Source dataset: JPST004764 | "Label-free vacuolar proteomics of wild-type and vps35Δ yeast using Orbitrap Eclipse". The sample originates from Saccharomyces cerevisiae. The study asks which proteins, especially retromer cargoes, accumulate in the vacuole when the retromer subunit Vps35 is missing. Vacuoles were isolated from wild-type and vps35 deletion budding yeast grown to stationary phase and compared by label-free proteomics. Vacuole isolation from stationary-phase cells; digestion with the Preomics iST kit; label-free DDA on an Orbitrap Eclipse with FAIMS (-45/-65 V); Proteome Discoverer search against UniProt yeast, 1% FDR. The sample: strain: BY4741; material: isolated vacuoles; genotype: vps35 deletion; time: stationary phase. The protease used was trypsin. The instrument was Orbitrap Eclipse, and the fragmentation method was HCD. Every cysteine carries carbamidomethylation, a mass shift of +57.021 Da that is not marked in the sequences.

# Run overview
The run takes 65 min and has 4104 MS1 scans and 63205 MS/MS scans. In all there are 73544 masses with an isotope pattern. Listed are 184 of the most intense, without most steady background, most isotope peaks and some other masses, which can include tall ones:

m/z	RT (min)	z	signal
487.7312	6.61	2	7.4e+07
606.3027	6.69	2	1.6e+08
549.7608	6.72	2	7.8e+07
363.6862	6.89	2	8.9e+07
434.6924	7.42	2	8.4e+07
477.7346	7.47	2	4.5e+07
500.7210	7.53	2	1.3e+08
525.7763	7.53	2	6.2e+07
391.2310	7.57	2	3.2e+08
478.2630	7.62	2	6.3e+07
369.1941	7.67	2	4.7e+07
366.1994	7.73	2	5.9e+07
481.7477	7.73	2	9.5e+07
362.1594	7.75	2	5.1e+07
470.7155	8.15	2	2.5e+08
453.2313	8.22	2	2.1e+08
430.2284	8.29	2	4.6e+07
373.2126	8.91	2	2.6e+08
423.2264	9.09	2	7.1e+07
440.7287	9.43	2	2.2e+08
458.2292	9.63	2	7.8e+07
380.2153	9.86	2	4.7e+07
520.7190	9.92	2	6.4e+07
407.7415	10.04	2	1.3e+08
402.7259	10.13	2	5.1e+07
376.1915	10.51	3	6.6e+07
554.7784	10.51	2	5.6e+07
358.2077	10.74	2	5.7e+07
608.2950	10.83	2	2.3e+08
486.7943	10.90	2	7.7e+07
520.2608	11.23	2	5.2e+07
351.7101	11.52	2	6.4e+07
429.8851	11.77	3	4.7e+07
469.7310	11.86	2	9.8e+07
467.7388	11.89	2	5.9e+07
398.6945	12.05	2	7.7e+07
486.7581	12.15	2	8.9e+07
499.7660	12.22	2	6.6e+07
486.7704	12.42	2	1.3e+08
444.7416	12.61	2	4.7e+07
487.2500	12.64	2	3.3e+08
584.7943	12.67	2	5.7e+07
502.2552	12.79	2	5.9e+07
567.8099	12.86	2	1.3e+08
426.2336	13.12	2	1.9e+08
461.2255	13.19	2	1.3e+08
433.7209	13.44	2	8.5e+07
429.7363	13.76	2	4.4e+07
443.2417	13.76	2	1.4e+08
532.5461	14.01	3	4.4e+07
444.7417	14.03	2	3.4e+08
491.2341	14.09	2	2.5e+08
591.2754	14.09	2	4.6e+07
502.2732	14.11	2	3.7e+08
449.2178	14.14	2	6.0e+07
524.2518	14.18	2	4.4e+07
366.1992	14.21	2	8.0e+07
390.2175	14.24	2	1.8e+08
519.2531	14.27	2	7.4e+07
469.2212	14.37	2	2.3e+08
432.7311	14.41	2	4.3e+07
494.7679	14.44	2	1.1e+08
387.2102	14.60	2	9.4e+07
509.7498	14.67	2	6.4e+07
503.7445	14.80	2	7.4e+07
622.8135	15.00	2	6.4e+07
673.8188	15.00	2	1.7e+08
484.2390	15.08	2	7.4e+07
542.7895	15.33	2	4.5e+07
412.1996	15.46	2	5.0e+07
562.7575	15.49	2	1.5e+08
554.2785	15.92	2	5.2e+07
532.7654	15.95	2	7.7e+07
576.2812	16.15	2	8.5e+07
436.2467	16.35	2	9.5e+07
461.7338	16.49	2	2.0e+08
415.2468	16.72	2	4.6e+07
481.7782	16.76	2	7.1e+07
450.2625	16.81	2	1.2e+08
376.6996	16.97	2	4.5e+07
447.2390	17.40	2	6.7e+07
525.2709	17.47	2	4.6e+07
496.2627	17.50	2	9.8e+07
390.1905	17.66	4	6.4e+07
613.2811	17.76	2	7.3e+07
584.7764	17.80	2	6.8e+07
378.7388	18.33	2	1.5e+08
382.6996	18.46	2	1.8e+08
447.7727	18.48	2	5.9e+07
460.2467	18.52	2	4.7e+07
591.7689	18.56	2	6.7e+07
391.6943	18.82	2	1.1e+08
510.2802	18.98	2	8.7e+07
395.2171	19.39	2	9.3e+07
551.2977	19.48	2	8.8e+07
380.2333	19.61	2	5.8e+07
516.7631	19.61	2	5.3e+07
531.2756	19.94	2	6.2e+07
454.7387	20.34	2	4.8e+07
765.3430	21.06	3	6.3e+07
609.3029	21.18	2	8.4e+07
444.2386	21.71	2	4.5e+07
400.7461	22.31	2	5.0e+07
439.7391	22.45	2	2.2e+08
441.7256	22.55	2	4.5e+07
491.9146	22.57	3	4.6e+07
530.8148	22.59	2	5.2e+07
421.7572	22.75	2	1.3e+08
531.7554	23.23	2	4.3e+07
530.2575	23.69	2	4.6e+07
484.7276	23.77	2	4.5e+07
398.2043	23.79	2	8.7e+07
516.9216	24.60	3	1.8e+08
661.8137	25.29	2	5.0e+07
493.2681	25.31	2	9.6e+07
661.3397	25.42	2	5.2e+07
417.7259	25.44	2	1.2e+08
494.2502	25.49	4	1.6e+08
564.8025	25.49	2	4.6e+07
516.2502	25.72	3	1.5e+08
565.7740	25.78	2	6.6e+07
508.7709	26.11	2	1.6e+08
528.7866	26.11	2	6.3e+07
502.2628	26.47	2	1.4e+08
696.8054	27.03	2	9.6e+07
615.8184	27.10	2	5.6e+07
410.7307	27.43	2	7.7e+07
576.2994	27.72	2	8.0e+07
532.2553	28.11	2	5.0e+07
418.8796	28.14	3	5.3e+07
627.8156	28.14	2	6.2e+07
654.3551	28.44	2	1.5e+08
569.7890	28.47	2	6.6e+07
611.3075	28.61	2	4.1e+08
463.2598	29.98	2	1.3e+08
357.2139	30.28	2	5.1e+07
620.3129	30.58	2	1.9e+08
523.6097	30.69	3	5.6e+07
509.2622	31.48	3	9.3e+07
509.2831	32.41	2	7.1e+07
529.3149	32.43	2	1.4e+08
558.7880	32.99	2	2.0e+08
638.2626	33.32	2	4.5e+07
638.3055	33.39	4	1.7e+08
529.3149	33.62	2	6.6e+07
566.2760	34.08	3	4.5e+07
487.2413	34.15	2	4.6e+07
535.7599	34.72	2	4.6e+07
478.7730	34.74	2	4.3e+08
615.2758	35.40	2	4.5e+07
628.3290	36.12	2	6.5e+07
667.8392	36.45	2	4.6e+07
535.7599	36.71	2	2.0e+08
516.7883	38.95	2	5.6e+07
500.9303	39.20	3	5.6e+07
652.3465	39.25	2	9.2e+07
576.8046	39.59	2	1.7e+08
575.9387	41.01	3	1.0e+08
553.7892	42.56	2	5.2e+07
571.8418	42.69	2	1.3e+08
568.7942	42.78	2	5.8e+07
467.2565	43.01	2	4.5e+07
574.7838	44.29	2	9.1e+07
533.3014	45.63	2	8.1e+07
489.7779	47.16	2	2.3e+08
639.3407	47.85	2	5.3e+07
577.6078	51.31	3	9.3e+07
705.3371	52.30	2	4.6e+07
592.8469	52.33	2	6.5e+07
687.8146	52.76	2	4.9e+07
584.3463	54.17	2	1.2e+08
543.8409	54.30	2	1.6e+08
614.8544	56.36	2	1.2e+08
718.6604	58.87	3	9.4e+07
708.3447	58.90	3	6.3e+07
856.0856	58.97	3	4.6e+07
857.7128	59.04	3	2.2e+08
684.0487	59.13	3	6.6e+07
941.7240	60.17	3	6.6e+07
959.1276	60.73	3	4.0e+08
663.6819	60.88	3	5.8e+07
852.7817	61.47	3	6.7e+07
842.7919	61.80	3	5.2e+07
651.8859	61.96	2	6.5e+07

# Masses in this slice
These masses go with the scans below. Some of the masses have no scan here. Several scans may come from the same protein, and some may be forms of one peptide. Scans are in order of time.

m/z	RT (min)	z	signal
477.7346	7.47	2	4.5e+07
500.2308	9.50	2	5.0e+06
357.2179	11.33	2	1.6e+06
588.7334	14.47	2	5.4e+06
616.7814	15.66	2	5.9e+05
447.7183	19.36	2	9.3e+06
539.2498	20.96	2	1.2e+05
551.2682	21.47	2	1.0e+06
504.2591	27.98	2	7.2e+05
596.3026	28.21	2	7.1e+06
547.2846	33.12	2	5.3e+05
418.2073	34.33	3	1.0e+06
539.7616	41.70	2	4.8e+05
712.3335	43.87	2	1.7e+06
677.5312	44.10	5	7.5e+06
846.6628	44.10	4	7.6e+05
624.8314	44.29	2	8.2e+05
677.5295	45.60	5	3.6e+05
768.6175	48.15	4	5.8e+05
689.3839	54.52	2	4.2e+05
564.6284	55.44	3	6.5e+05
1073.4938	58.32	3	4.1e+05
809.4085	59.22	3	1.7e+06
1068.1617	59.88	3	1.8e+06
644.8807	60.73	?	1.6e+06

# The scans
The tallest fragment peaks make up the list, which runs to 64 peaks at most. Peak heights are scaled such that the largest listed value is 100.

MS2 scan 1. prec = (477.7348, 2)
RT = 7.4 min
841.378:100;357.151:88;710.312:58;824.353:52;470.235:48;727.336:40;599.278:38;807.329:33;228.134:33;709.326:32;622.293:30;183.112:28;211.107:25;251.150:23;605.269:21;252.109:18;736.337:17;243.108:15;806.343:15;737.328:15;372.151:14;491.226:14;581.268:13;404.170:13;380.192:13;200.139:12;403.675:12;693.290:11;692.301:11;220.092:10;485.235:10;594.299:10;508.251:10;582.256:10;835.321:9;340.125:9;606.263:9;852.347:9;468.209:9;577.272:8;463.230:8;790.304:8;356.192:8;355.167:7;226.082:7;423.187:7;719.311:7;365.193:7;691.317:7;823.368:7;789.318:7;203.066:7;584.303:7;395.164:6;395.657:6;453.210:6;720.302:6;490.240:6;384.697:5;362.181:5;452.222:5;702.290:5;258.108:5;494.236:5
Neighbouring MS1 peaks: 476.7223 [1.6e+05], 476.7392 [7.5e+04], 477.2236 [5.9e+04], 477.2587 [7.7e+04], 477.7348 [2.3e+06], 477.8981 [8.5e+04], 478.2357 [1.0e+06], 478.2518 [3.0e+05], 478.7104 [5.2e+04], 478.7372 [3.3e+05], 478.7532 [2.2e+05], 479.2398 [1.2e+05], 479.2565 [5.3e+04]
Candidate sequences:
#1 INQELHNS [0.99]
Peaks accounted for: a(2) at 200.139; y(2)-NH3 at 203.066; b(2)-NH3 at 211.107; y(2) at 220.092; b(2) at 228.134; internal NQ at 243.108; internal LH at 251.150; internal HN at 252.109; internal QE at 258.108; y(3)-NH3 at 340.125; y(6)-H2O 2+ at 355.167; b(3) at 356.192; y(3) at 357.151; internal ELH-H2O at 362.181; internal LHN at 365.193; internal NQE at 372.151; internal ELH at 380.192; y(4)-H2O at 452.222; y(4)-NH3 at 453.210; b(4)-NH3 at 468.209; y(4) at 470.235; b(4) at 485.235; internal ELHN at 494.236; internal QELH at 508.251; y(5)-H2O at 581.268; y(5)-NH3 at 582.256; y(5) at 599.278; y(6)-H2O at 709.326; y(6)-NH3 at 710.312; y(6) at 727.336; y(7)-H2O at 823.368; y(7)-NH3 at 824.353; y(7) at 841.378

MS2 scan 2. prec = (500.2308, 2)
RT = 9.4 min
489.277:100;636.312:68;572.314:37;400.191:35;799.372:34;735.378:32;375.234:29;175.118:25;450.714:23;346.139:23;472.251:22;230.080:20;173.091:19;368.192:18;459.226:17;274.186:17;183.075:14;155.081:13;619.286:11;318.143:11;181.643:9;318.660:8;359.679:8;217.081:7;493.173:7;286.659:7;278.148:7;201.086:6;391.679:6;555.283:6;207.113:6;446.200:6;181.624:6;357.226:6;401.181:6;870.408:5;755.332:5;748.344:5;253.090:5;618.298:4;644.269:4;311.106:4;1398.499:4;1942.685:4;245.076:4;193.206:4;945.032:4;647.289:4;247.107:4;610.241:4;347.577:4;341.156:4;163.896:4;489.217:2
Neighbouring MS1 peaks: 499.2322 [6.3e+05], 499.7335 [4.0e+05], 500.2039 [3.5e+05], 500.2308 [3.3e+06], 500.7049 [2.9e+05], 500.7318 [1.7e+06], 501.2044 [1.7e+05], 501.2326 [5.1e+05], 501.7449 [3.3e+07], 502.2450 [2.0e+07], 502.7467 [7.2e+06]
Candidate sequences:
#1 EAYM[Oxidation]NTVR [0.99]
Peaks accounted for: a(2) at 173.091; y(1) at 175.118; b(2)-H2O at 183.075; b(2) at 201.086; y(2) at 274.186; y(5)-CH4SO 2+ at 286.659; internal YM[Oxidation] at 311.106; y(5) 2+ at 318.660; b(3)-H2O at 346.139; y(3)-H2O at 357.226; y(6)-CH4SO 2+ at 368.192; y(3) at 375.234; y(6)-NH3 2+ at 391.679; y(6) 2+ at 400.191; y(4)-NH3 at 472.251; y(4) at 489.277; b(4)-H2O at 493.173; y(5)-CH4SO at 572.314; y(5)-H2O at 618.298; y(5)-NH3 at 619.286; y(5) at 636.312; y(6)-CH4SO at 735.378; y(6) at 799.372; y(7) at 870.408

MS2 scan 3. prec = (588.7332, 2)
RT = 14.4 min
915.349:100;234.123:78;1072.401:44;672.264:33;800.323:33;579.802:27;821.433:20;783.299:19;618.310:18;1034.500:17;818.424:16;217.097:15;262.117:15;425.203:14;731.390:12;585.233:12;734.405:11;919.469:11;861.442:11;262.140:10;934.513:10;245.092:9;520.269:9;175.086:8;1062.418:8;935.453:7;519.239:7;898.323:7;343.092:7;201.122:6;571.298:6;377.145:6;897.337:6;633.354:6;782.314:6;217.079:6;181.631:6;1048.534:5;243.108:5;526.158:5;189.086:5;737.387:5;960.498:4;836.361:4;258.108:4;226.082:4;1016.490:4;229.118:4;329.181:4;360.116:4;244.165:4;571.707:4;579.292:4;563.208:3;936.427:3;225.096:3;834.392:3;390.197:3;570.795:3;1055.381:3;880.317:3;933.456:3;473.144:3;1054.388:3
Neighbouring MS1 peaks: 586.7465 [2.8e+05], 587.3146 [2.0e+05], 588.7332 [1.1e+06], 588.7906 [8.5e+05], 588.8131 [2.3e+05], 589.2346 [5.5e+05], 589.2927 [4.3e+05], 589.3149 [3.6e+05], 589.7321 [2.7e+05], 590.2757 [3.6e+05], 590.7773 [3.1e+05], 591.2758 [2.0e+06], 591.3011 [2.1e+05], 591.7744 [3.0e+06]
Candidate sequences:
#1 NFDQSCYDK [0.99]
Peaks accounted for: a(2) at 234.123; b(2)-NH3 at 245.092; b(2) at 262.117; y(2) at 262.140; b(3)-NH3 at 360.116; b(3) at 377.145; y(3) at 425.203; internal SCYD at 526.158; y(4) at 585.233; y(5) at 672.264; y(6)-H2O at 782.314; y(6)-NH3 at 783.299; y(6) at 800.323; y(7)-NH3 at 898.323; y(7) at 915.349; y(8) at 1062.418
Probable co-eluting peptide: QNLSTINTGTK, 2+, precursor 588.81. Ions: b(2) at 243.108; y(5) at 520.269; y(6) at 633.354; y(7) at 734.405; y(8) at 821.433; y(9) at 934.513

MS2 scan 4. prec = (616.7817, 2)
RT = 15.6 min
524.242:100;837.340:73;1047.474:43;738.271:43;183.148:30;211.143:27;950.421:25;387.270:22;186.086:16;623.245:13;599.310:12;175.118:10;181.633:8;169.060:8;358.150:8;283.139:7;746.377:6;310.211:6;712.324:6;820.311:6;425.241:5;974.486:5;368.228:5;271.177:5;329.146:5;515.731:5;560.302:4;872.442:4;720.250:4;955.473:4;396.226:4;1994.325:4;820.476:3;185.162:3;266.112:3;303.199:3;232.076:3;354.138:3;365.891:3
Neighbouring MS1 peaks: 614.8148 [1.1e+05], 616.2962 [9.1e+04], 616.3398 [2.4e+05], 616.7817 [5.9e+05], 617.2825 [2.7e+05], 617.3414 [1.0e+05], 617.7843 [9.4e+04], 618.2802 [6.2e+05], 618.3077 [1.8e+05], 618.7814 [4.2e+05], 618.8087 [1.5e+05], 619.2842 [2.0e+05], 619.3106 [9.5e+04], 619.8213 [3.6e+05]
Candidate sequences:
#1 ANPLVDN[Deamidated]CNSK [0.60]
#2 ANPLVDNCN[Deamidated]SK [0.35]
Same sequence; the site is what is uncertain.
Peaks accounted for (best match): b(2)-NH3 at 169.060; internal PL-CO at 183.148; b(2) at 186.086; internal PL at 211.143; b(3)-NH3 at 266.112; b(3) at 283.139; internal PLV at 310.211; a(4) at 368.228; b(4) at 396.226; internal PLVD at 425.241; y(9)-NH3 2+ at 515.731; y(9) 2+ at 524.242; y(5) at 623.245; y(6)-H2O at 720.250; y(6) at 738.271; y(7)-NH3 at 820.311; y(7) at 837.340; y(8) at 950.421; y(9) at 1047.474

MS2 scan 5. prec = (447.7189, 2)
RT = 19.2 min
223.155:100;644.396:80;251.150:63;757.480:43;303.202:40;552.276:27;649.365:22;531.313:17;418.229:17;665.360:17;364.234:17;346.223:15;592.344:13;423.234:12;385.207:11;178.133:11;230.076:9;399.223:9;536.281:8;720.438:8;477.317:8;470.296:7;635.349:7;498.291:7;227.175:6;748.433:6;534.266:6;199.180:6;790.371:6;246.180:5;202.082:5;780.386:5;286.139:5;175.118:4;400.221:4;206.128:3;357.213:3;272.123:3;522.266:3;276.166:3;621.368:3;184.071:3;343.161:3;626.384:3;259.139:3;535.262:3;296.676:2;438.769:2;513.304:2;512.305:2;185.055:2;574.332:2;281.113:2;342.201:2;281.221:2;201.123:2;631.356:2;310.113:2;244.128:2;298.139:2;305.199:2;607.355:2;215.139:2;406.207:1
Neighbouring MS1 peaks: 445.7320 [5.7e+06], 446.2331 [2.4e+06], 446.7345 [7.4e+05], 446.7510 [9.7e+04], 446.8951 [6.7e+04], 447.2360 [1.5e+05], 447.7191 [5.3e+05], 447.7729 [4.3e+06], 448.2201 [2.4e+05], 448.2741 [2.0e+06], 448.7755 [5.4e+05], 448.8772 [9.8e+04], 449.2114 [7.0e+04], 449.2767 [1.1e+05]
Candidate sequences:
#1 NDIEFTR [0.90]
Peaks accounted for: y(1) at 175.118; a(2) at 202.082; b(2) at 230.076; y(2)-NH3 at 259.139; y(2) at 276.166; b(3) at 343.161; y(3)-NH3 at 406.207; y(3) at 423.234; y(4)-H2O at 534.266; y(4) at 552.276; y(5) at 665.360; y(6) at 780.386

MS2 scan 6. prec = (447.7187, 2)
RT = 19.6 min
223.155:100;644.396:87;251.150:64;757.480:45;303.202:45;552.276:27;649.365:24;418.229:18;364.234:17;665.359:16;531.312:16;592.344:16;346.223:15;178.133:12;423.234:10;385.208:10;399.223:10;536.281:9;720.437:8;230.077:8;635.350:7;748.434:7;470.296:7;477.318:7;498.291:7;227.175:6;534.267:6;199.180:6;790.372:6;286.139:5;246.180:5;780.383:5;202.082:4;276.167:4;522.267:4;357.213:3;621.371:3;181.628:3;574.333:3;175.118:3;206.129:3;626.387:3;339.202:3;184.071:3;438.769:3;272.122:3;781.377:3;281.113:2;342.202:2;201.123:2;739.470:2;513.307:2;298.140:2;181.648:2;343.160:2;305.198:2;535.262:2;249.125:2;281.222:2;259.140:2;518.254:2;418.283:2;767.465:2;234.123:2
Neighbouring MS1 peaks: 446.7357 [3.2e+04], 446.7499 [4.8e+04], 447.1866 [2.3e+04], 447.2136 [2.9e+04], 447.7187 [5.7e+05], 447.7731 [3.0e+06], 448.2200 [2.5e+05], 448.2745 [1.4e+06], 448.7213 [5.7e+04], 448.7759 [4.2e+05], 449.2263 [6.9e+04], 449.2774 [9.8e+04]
The same precursor as scan 5 and at about the same time. The peaks in common include scan 5's b(2), b(3), y(1), y(2), y(3), y(4), y(5) and y(6).
Candidate sequences:
#1 NDIEFTR [0.90]
Peaks accounted for: y(1) at 175.118; a(2) at 202.082; b(2) at 230.077; y(2)-NH3 at 259.140; y(2) at 276.167; b(3) at 343.160; y(3) at 423.234; y(4)-H2O at 534.267; y(4) at 552.276; y(5) at 665.359; y(6) at 780.383

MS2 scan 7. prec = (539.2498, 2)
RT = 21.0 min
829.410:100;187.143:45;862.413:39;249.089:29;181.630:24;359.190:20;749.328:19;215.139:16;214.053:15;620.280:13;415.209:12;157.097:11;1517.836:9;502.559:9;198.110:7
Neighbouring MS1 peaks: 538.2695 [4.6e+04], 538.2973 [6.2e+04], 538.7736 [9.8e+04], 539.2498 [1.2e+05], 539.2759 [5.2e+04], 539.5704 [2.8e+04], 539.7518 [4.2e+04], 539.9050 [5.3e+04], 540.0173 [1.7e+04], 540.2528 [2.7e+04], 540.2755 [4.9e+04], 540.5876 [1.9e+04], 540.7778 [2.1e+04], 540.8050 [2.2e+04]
Candidate sequences:
#1 TM[Oxidation]PIEMPDK [0.90]
Peaks accounted for: b(2) at 249.089; y(3) at 359.190; y(7) 2+ at 415.209; y(7) at 829.410

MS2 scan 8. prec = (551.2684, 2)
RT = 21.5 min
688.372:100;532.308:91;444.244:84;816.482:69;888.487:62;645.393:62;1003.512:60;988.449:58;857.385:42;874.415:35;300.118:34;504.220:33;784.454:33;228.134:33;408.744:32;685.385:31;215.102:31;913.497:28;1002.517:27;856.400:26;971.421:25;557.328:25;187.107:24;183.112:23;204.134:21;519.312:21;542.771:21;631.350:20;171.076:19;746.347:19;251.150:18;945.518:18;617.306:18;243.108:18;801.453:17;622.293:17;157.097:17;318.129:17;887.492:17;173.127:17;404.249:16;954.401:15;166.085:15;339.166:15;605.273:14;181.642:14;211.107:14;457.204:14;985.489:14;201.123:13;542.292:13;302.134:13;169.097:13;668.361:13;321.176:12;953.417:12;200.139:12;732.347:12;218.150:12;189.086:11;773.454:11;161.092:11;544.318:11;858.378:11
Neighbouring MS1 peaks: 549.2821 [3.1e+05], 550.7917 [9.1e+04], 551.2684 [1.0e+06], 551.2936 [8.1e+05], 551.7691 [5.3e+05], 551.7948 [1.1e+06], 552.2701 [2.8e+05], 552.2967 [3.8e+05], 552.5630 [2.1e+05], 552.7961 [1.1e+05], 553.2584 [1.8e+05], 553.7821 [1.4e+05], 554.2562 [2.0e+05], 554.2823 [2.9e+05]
Relative to scan 1, this peptide measures about 147.07 Da heavier. Shared peaks include scan 1's b(2). Moved by the same mass: scan 1's y(3) to 504.220 (y(4) here), y(4) to 617.306 (y(5) here), y(5) to 746.347 (y(6) here), y(6) to 874.415 (y(7) here), y(7) to 988.449 (y(8) here).
Candidate sequences:
#1 INQELHNSF [0.99]
Peaks accounted for: y(1) at 166.085; a(2) at 200.139; b(2)-NH3 at 211.107; b(2) at 228.134; b(3)-NH3 at 339.166; y(4) at 504.220; y(5) at 617.306; y(6) at 746.347; y(7)-H2O at 856.400; y(7)-NH3 at 857.385; y(7) at 874.415; y(8)-NH3 at 971.421; y(8) at 988.449

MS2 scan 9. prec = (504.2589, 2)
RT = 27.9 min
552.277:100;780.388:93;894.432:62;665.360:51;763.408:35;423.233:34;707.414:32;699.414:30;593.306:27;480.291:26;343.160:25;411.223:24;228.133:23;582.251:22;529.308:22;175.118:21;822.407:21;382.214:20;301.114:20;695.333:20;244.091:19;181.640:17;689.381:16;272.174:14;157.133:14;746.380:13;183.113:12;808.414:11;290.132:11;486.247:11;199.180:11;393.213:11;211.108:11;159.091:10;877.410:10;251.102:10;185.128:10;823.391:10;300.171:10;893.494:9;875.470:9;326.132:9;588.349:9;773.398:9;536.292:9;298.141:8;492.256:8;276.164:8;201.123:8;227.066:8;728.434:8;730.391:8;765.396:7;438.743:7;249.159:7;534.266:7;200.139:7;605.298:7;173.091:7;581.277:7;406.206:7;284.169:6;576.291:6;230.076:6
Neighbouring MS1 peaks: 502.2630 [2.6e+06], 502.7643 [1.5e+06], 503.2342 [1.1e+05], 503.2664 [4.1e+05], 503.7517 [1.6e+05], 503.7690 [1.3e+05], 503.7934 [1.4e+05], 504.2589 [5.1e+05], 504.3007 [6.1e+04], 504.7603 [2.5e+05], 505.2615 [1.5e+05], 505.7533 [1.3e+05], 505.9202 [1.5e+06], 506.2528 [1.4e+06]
Relative to scan 5, this peptide measures about 113.08 Da heavier. The peaks in common include scan 5's y(1), y(2), y(3), y(4), y(5) and y(6). Moved by the same mass: scan 5's b(2) to 343.160 (b(3) here).
Candidate sequences:
#1 LNDIEFTR [0.99]
Peaks accounted for: y(1) at 175.118; a(2) at 200.139; b(2)-NH3 at 211.108; b(2) at 228.133; internal ND at 230.076; y(2) at 276.164; b(3)-NH3 at 326.132; b(3) at 343.160; y(3)-NH3 at 406.206; y(3) at 423.233; y(4)-H2O at 534.266; y(4) at 552.277; y(5) at 665.360; y(6) at 780.388; y(7)-NH3 at 877.410; y(7) at 894.432

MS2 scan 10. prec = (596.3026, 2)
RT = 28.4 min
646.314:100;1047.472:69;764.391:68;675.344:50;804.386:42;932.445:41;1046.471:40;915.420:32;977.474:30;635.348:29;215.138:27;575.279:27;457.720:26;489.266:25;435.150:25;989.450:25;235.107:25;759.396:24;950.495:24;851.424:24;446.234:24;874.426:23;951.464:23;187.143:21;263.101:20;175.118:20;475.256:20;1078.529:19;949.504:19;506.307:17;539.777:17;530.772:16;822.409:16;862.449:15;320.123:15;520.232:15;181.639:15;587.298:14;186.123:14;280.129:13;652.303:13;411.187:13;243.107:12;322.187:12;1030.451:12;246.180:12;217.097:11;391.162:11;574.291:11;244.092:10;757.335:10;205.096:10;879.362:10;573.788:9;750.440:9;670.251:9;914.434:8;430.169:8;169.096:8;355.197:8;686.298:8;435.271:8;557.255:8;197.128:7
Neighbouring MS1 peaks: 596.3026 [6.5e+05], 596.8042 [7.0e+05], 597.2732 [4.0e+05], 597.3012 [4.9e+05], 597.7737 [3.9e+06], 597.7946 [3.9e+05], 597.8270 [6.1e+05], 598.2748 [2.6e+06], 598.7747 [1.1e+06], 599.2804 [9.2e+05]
Candidate sequences:
#1 INDIDDAFLR [0.90]
Peaks accounted for: y(1) at 175.118; y(3) at 435.271; y(4) at 506.307; prec-H2O 2+ at 587.298; b(6) at 686.298; b(7) at 757.335
Probable co-eluting peptide: FGDDIAEAAER, 2+, precursor 597.27. Ions: b(2) at 205.096; b(3) at 320.123; b(4) at 435.150; y(4) at 446.234; y(5) at 575.279; y(6) at 646.314; y(7) at 759.396; y(8) at 874.426; y(9) at 989.450; y(10) at 1046.471

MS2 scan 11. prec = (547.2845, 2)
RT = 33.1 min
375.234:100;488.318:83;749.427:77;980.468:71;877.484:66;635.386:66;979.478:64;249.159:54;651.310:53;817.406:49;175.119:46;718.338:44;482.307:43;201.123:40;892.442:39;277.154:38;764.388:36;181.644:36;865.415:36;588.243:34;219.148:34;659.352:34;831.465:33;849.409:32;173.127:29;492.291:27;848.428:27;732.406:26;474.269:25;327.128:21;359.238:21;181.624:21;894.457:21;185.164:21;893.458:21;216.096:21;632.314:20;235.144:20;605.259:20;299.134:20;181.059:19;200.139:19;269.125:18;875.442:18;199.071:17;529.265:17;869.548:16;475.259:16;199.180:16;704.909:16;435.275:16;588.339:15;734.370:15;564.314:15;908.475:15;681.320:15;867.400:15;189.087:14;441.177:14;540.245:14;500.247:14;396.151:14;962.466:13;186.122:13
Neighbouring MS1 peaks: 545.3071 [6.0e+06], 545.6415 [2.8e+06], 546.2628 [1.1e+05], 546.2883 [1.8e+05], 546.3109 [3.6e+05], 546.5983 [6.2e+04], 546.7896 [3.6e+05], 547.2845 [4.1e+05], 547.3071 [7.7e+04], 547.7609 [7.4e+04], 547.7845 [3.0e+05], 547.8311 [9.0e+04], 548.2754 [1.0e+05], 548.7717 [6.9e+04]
Candidate sequences:
#1 ESGANFISIR [0.99]
Peaks accounted for: y(1) at 175.119; a(2) at 189.087; b(2)-H2O at 199.071; internal SGA at 216.096; b(4)-H2O at 327.128; y(3) at 375.234; b(5)-H2O at 441.177; y(4) at 488.318; b(6)-H2O at 588.243; y(5) at 635.386; y(6)-NH3 at 732.406; y(6) at 749.427; y(8) at 877.484

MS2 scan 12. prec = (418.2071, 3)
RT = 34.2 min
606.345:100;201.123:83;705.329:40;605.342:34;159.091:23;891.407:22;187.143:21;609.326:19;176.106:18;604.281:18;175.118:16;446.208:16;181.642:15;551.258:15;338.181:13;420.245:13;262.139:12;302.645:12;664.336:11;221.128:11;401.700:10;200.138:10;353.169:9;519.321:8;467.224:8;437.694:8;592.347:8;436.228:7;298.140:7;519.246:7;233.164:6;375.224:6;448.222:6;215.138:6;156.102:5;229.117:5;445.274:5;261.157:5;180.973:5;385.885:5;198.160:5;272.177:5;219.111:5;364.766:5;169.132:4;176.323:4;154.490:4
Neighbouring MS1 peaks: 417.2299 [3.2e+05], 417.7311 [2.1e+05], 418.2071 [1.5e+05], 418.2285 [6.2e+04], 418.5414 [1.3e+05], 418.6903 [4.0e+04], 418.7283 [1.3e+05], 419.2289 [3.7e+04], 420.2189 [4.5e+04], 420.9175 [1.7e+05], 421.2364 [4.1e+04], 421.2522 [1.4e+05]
Candidate sequences:
#1 FTLWTHEYR [0.99]
Peaks accounted for: imm W at 159.091; y(1) at 175.118; a(2) at 221.128; y(4) 2+ at 302.645; y(2) at 338.181; y(5) 2+ at 353.169; y(6)-NH3 2+ at 437.694; y(6) 2+ at 446.208; y(3) at 467.224; y(4) at 604.281; y(5) at 705.329; y(6) at 891.407

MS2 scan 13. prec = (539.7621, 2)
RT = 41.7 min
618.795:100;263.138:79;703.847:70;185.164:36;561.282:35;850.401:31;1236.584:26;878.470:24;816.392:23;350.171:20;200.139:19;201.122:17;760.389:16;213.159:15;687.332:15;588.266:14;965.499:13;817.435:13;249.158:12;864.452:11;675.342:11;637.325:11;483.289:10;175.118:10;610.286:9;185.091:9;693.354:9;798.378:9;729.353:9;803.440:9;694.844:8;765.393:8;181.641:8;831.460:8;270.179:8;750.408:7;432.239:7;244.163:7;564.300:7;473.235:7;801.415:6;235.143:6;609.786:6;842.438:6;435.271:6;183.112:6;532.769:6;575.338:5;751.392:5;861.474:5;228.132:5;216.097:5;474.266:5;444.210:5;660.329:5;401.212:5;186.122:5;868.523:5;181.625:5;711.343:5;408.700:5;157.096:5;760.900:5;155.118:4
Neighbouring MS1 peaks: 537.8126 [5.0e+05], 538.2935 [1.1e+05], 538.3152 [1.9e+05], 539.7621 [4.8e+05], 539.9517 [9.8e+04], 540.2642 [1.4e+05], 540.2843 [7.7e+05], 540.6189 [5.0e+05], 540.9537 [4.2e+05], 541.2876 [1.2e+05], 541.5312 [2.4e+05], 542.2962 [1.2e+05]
Candidate sequences:
#1 GKEEWVSPF [0.95]
Peaks accounted for: b(2) at 186.122; y(2) at 263.138; y(3) at 350.171; b(7) 2+ at 408.700; b(4) at 444.210; b(6)-H2O at 711.343; b(6) at 729.353; b(7)-H2O at 798.378; b(7) at 816.392

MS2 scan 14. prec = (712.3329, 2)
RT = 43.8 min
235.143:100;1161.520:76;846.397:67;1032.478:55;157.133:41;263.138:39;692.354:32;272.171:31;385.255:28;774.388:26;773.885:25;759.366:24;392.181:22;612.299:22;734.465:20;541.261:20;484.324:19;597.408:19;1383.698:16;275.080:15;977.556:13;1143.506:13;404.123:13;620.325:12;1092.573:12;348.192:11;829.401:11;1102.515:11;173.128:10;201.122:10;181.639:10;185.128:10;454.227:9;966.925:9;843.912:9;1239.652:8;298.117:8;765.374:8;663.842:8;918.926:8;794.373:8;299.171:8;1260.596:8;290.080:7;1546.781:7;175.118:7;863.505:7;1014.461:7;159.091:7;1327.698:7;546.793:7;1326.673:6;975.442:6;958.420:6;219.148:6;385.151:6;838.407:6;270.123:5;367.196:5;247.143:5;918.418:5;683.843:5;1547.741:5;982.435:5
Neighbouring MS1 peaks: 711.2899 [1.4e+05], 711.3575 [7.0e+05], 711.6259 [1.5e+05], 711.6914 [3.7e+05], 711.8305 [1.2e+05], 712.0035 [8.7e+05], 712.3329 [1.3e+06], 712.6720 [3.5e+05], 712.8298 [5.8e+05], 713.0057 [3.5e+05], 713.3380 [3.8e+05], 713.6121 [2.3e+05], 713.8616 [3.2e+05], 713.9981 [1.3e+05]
Candidate sequences:
#1 YVEWSFASSGYK [0.90]
Peaks accounted for: imm W at 159.091; a(2) at 235.143; b(2) at 263.138; y(3) at 367.196; b(3) at 392.181; y(4) at 454.227; y(5) at 541.261; y(6) at 612.299; y(7) at 759.366; y(8) at 846.397; y(9)-H2O at 1014.461; y(9) at 1032.478; y(10)-H2O at 1143.506; y(10) at 1161.520; y(11) at 1260.596

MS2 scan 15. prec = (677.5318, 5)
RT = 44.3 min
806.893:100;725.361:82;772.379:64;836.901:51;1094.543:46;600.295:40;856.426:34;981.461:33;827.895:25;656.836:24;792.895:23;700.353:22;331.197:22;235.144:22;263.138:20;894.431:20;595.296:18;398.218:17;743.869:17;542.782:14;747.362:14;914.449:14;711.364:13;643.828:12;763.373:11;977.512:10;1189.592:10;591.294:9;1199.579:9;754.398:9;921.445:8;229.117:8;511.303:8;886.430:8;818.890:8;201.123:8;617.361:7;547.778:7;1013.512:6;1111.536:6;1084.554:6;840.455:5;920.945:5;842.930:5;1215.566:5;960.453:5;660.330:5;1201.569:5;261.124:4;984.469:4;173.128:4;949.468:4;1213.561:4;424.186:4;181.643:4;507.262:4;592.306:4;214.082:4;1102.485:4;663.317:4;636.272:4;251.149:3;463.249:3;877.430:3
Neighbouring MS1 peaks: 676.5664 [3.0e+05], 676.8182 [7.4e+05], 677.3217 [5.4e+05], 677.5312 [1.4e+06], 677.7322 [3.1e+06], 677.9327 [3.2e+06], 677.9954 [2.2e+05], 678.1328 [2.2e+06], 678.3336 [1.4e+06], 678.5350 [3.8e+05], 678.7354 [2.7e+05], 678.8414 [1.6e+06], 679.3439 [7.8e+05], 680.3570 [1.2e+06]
Candidate sequences:
#1 FLHITDIHPDPYYVEGSSIDAVCHTGKPSK [0.99]
Peaks accounted for: internal SI-CO at 173.128; internal SI at 201.123; internal DI at 229.117; internal YV-CO at 235.144; internal LH at 251.149; internal PY at 261.124; internal YV at 263.138; y(3) at 331.197; b(3) at 398.218; internal PYY at 424.186; y(9) 2+ at 507.262; b(4) at 511.303; y(10) 2+ at 542.782; y(17) 3+ at 591.294; y(11) 2+ at 600.295; y(6) at 617.361; b(11) 2+ at 643.828; y(12) 2+ at 656.836; y(13) 2+ at 700.353; b(12) 2+ at 725.361; y(14) 2+ at 743.869; y(15)-H2O 2+ at 763.373; y(15) 2+ at 772.379; b(13) 2+ at 806.893; y(16)-H2O 2+ at 827.895; y(16) 2+ at 836.901; b(7) at 840.455; b(14) 2+ at 856.426; y(17) 2+ at 886.430; y(8) at 914.449; b(15) 2+ at 920.945; b(15) 2+ isotope at 921.445; b(8) at 977.512; y(9) at 1013.512; y(10) at 1084.554; b(10) at 1189.592; y(11) at 1199.579

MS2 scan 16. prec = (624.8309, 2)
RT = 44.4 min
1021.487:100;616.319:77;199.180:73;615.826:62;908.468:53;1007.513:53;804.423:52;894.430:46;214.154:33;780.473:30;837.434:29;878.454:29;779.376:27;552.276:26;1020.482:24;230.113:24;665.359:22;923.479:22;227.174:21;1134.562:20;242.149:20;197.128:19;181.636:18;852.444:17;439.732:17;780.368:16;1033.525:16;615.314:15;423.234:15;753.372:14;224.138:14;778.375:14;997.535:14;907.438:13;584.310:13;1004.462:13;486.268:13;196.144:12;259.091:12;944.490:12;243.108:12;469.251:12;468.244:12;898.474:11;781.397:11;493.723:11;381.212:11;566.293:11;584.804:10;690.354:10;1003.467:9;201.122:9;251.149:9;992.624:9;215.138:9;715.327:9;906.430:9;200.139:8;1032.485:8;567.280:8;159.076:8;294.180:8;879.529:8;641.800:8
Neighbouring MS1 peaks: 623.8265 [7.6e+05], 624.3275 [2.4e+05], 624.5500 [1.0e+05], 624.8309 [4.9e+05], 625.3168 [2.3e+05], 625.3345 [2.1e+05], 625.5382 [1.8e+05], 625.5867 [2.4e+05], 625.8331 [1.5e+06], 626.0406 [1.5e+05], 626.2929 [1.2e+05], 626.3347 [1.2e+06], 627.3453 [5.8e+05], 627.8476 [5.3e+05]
Relative to scan 9, this peptide measures about 241.14 Da heavier. Shared peaks include that scan's y(3), y(4), y(5) and y(7).
Candidate sequences:
#1 QLLNDIEFTR [0.99]
Peaks accounted for: a(2) at 214.154; b(2)-H2O at 224.138; b(2) at 242.149; y(3) at 423.234; y(4) at 552.276; b(5)-H2O at 566.293; b(5)-NH3 at 567.280; prec-H2O 2+ at 615.826; prec-NH3 2+ at 616.319; y(5) at 665.359; y(7) at 894.430; y(8) at 1007.513

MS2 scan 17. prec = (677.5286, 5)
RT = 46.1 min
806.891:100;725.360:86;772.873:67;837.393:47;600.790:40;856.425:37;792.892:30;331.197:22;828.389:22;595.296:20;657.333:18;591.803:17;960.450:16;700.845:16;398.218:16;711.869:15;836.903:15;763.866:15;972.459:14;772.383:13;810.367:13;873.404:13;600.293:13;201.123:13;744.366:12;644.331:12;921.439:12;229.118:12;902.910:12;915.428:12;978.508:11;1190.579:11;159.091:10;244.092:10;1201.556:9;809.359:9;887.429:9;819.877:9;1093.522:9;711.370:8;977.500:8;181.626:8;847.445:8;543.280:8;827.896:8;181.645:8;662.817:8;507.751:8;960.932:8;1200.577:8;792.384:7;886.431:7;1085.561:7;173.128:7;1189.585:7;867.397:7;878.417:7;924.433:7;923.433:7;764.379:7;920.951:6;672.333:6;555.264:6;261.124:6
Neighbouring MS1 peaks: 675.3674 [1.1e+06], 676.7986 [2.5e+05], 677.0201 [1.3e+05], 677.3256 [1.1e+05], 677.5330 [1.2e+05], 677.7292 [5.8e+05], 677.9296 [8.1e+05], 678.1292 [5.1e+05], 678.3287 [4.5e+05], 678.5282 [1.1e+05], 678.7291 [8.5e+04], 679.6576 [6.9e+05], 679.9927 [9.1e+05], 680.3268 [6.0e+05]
The same precursor as scan 15, but 2 min later. Shared peaks include that scan's b(13) 2+, b(14) 2+, b(15) 2+, y(3), y(11) 2+, y(15) 2+, y(16) 2+ and y(17) 2+.
Candidate sequences:
#1 FLHITDIHPDPYYVEGSSIDAVCHTGKPSK [0.90]
Peaks accounted for: y(3) at 331.197; b(3) at 398.218; b(10) 2+ at 595.296; y(11) 2+ at 600.293; b(12) 2+ at 725.360; y(15)-NH3 2+ at 763.866; y(15) 2+ at 772.383; b(13) 2+ at 806.891; y(16)-H2O 2+ at 827.896; y(16)-NH3 2+ at 828.389; y(16) 2+ at 836.903; b(14) 2+ at 856.425; y(17) 2+ at 886.431; b(15) 2+ at 920.951; b(10) at 1189.585

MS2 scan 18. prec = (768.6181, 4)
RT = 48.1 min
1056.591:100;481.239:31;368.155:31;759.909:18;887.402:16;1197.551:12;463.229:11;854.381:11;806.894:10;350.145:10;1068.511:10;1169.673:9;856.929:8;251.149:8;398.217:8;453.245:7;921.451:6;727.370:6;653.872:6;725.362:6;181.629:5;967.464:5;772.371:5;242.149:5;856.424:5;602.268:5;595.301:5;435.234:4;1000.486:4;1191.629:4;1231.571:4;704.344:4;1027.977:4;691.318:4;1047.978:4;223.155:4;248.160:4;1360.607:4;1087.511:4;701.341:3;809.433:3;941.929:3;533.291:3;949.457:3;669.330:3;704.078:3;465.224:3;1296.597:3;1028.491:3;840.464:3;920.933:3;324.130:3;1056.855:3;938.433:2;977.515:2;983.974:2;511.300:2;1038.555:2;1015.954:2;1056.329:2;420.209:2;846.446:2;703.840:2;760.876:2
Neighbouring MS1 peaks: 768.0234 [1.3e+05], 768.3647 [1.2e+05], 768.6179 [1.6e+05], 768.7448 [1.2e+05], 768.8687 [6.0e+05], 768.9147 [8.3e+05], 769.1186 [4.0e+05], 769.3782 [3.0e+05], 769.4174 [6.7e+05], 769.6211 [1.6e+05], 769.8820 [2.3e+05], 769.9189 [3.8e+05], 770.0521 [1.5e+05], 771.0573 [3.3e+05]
Relative to scan 17, the neutral mass is about 312.16 Da lighter. Recurring here: that scan's b(3), b(10) 2+, b(12) 2+, b(13) 2+, b(14) 2+ and b(15) 2+.
Candidate sequences:
#1 FLHITDIHPDPYYVEGSSIDAVCHTGK [0.99]
Peaks accounted for: internal HPD at 350.145; b(3) at 398.217; internal DIHP at 463.229; b(4) at 511.300; b(10) 2+ at 595.301; y(5) at 602.268; b(18) 3+ at 691.318; y(6) at 701.341; b(12) 2+ at 725.362; b(6) at 727.370; y(7) at 772.371; b(13) 2+ at 806.894; b(7) at 840.464; y(23) 3+ at 854.381; b(14) 2+ at 856.424; b(14) 2+ isotope at 856.929; y(8) at 887.402; b(15) 2+ at 920.933; y(17) 2+ at 941.929; b(16) 2+ at 949.457; b(8) at 977.515; b(17)-H2O 2+ at 983.974; y(9) at 1000.486; y(19) 2+ at 1047.978; y(10) at 1087.511; y(12) at 1231.571; y(13) at 1360.607

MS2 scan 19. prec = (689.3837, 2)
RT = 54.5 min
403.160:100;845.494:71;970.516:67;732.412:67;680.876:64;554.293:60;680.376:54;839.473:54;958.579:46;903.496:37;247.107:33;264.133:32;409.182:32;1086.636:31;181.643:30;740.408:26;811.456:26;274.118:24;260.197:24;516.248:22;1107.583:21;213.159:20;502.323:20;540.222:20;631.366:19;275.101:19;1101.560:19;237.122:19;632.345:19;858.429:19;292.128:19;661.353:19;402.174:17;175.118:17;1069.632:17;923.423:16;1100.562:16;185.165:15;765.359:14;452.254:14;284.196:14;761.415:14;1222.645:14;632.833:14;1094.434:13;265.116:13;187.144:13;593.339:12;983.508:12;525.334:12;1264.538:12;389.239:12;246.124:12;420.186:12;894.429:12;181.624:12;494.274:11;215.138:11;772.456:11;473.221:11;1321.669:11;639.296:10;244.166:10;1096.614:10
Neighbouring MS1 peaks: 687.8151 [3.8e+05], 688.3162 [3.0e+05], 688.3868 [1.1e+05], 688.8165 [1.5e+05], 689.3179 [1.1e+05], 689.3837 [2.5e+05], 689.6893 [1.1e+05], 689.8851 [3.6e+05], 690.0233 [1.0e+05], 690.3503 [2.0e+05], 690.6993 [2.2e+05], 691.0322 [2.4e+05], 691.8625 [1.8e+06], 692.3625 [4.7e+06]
Candidate sequences:
#1 QYQLLTELELK [0.99]
Peaks accounted for: internal LT-CO at 187.144; internal LT at 215.138; y(2) at 260.197; a(2) at 264.133; b(2)-H2O at 274.118; b(2)-NH3 at 275.101; b(2) at 292.128; y(3) at 389.239; b(3)-H2O at 402.174; b(3)-NH3 at 403.160; b(3) at 420.186; internal TELE at 473.221; y(4) at 502.323; b(4)-NH3 at 516.248; y(5) at 631.366; prec-H2O 2+ at 680.376; prec-NH3 2+ at 680.876; y(6) at 732.412; y(7) at 845.494; b(7)-H2O at 858.429; y(8) at 958.579; y(9) at 1086.636; b(9)-H2O at 1100.562; b(9)-H2O isotope at 1101.560

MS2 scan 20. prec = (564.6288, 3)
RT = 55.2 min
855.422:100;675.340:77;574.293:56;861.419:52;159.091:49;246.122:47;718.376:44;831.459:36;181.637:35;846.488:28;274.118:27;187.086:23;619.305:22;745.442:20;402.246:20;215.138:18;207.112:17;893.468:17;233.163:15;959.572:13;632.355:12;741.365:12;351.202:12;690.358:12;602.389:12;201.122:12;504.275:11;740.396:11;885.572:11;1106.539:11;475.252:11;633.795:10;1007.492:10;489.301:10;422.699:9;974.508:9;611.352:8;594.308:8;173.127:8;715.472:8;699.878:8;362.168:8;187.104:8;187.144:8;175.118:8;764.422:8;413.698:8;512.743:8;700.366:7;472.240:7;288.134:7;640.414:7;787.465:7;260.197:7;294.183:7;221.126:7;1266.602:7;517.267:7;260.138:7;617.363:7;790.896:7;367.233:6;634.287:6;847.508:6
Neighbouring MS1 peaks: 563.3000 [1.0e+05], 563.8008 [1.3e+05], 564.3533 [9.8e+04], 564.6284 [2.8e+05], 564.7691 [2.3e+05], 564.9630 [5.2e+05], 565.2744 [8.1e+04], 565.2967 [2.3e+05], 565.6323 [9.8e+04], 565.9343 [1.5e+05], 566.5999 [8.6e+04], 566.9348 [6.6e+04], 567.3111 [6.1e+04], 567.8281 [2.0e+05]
Candidate sequences:
#1 DKIDFVIWTGDNIR [0.99]
Peaks accounted for: imm W at 159.091; y(1) at 175.118; internal DFV at 362.168; y(3) at 402.246; y(7)-NH3 2+ at 422.699; b(4) at 472.240; internal IDFV at 475.252; y(4) at 517.267; y(5) at 574.293; b(5) at 619.305; y(6) at 675.340; b(6)-H2O at 700.366; b(6) at 718.376; b(7) at 831.459; y(7) at 861.419; y(8) at 974.508

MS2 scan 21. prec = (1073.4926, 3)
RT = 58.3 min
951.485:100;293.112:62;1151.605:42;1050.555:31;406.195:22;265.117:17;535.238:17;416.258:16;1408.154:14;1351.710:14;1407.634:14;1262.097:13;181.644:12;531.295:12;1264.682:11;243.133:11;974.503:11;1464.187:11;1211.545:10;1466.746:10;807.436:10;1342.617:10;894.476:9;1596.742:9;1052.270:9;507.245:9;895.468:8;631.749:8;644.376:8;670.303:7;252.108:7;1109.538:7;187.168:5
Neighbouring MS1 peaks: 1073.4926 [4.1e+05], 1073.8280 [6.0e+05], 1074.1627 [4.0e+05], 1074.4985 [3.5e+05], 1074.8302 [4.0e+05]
Candidate sequences:
#1 YEIEYTSDEKPYSM[Oxidation]DSLTVGSYLDLAGR [0.99]
Peaks accounted for: internal EI at 243.133; a(2) at 265.117; b(2) at 293.112; b(3) at 406.195; y(4) at 416.258; a(4) at 507.245; y(5) at 531.295; b(4) at 535.238; y(6) at 644.376; y(7) at 807.436; y(8) at 894.476; y(9) at 951.485; y(10) at 1050.555; y(20) 2+ at 1109.538; y(11) at 1151.605; y(12) at 1264.682; y(24) 2+ at 1342.617; y(13) at 1351.710; y(14) at 1466.746; y(15)-NH3 at 1596.742

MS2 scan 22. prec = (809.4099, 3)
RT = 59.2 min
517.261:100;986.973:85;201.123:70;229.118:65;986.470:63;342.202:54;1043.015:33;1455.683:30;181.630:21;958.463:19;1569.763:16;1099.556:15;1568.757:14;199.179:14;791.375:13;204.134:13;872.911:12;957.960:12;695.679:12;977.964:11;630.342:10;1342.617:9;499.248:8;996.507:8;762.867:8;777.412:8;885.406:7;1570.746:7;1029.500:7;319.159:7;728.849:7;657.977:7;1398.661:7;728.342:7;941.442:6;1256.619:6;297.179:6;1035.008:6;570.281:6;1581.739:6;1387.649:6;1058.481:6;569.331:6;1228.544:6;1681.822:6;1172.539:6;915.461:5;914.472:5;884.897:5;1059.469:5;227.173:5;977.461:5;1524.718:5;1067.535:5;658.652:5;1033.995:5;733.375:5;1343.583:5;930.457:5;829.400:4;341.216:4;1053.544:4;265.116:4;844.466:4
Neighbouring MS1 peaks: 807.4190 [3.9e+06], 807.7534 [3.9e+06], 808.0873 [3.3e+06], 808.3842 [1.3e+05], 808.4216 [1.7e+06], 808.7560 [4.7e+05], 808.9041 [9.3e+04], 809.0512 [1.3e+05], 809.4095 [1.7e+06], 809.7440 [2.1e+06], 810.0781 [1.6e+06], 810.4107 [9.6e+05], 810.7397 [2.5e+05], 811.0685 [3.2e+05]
Candidate sequences:
#1 DIIIGGLYGHMNIDHFIPTDGK [0.99]
Peaks accounted for: internal II-CO at 199.179; a(2) at 201.123; y(2) at 204.134; internal II at 227.173; b(2) at 229.118; y(3) at 319.159; internal IIGG at 341.216; b(3) at 342.202; y(5)-H2O at 499.248; y(5) at 517.261; b(6) at 569.331; y(6) at 630.342; y(19) 3+ at 695.679; y(20) 3+ at 733.375; y(13) 2+ at 762.867; y(7) at 777.412; y(14) 2+ at 791.375; y(15) 2+ at 872.911; y(8) at 914.472; y(17) 2+ at 957.960; y(17) 2+ isotope at 958.463; y(18)-H2O 2+ at 977.461; y(18)-NH3 2+ at 977.964; y(18) 2+ at 986.470; y(18) 2+ isotope at 986.973; y(9) at 1029.500; y(19)-H2O 2+ at 1033.995; y(19) 2+ at 1043.015; y(20) 2+ at 1099.556; y(11) at 1256.619; y(12) at 1387.649; y(13) at 1524.718; y(14) at 1581.739

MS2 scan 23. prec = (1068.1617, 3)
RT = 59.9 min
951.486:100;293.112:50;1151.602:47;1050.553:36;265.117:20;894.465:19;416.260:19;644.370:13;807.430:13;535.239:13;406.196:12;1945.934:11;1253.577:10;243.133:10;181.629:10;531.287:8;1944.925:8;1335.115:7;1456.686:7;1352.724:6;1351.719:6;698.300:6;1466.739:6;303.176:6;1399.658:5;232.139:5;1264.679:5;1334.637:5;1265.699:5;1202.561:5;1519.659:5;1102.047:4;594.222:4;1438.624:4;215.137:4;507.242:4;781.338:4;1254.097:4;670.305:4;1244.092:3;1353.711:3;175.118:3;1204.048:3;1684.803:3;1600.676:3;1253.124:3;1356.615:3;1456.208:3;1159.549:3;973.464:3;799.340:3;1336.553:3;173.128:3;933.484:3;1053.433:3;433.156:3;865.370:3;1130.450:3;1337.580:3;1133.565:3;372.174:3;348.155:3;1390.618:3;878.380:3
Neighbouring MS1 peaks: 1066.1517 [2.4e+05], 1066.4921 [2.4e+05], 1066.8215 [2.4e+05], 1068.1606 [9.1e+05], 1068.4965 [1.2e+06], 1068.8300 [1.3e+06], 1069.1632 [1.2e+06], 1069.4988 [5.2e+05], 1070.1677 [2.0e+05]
Relative to scan 21, the neutral mass is about 15.99 Da lighter. The peaks in common include that scan's y(7), y(8), y(9), y(10), y(11), y(12), y(13) and y(14).
Candidate sequences:
#1 YEIEYTSDEKPYSMDSLTVGSYLDLAGR [0.99]
Peaks accounted for: y(1) at 175.118; internal LT at 215.137; y(2) at 232.139; internal EI at 243.133; a(2) at 265.117; b(2) at 293.112; y(3) at 303.176; internal PYS at 348.155; internal EIE at 372.174; b(3) at 406.196; y(4) at 416.260; internal TSDE at 433.156; a(4) at 507.242; y(5) at 531.287; b(4) at 535.239; internal PYSMD at 594.222; y(6) at 644.370; a(5) at 670.305; b(5) at 698.300; b(6)-H2O at 781.338; b(6) at 799.340; y(7) at 807.430; y(8) at 894.465; y(9)-H2O at 933.484; y(9) at 951.486; y(10) at 1050.553; b(9) at 1130.450; y(11) at 1151.602; y(22) 2+ at 1202.561; y(23)-H2O 2+ at 1244.092; y(12) at 1264.679; b(11)-H2O at 1337.580; y(13) at 1351.719; y(13) isotope at 1352.724; y(25)-NH3 2+ at 1390.618; y(14) at 1466.739; y(16) at 1684.803; y(18) at 1944.925; y(18) isotope at 1945.934

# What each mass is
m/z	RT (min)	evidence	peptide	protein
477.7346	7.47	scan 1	INQELHNS	PPN1
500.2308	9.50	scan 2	EAYM[Oxidation]NTVR	PPN1
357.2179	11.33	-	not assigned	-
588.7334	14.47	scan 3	NFDQSCYDK	PPN1
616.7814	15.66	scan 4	ANPLVDN[Deamidated]CNSK (site uncertain)	PPN1
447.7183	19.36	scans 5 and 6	NDIEFTR	PPN1
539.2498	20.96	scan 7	TM[Oxidation]PIEMPDK	PPN1
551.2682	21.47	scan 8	INQELHNSF	PPN1
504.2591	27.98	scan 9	LNDIEFTR	PPN1
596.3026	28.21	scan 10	INDIDDAFLR	MSP1
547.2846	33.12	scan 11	ESGANFISIR	MSP1
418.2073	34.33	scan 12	FTLWTHEYR	PPN1
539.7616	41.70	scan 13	GKEEWVSPF	YGR130C
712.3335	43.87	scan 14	YVEWSFASSGYK	PPN1
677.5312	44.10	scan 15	FLHITDIHPDPYYVEGSSIDAVCHTGKPSK	PPN1
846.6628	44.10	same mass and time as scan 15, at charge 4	FLHITDIHPDPYYVEGSSIDAVCHTGKPSK	PPN1
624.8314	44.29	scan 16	QLLNDIEFTR	PPN1
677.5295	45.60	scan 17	FLHITDIHPDPYYVEGSSIDAVCHTGKPSK	PPN1
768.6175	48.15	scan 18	FLHITDIHPDPYYVEGSSIDAVCHTGK	PPN1
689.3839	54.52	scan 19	QYQLLTELELK	YGR130C
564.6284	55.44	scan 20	DKIDFVIWTGDNIR	PPN1
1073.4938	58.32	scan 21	YEIEYTSDEKPYSM[Oxidation]DSLTVGSYLDLAGR	PPN1
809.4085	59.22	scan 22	DIIIGGLYGHMNIDHFIPTDGK	PPN1
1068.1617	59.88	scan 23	YEIEYTSDEKPYSMDSLTVGSYLDLAGR	PPN1
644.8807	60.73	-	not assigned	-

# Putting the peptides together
- Scans 1, 2, 3, 4, 5, 6, 7, 8, 9, 12, 14, 15, 16, 17, 18, 20, 21, 22 and 23: 16 peptides of Endopolyphosphatase (PPN1, Q04119). These scans cover residues 62-71, 97-126, 161-174, 288-298, 335-374, 429-436, 571-579, 606-614, 623-650 and 661-672 of its 674 residues.
- Scans 10 and 11: 2 peptides of Outer mitochondrial transmembrane helix translocase (MSP1, P28737). These scans cover residues 149-158 and 238-247 of its 362 residues.
- Scans 13 and 19: 2 peptides of Uncharacterized protein YGR130C (YGR130C, P53278). These scans cover residues 49-57 and 125-135 of its 816 residues.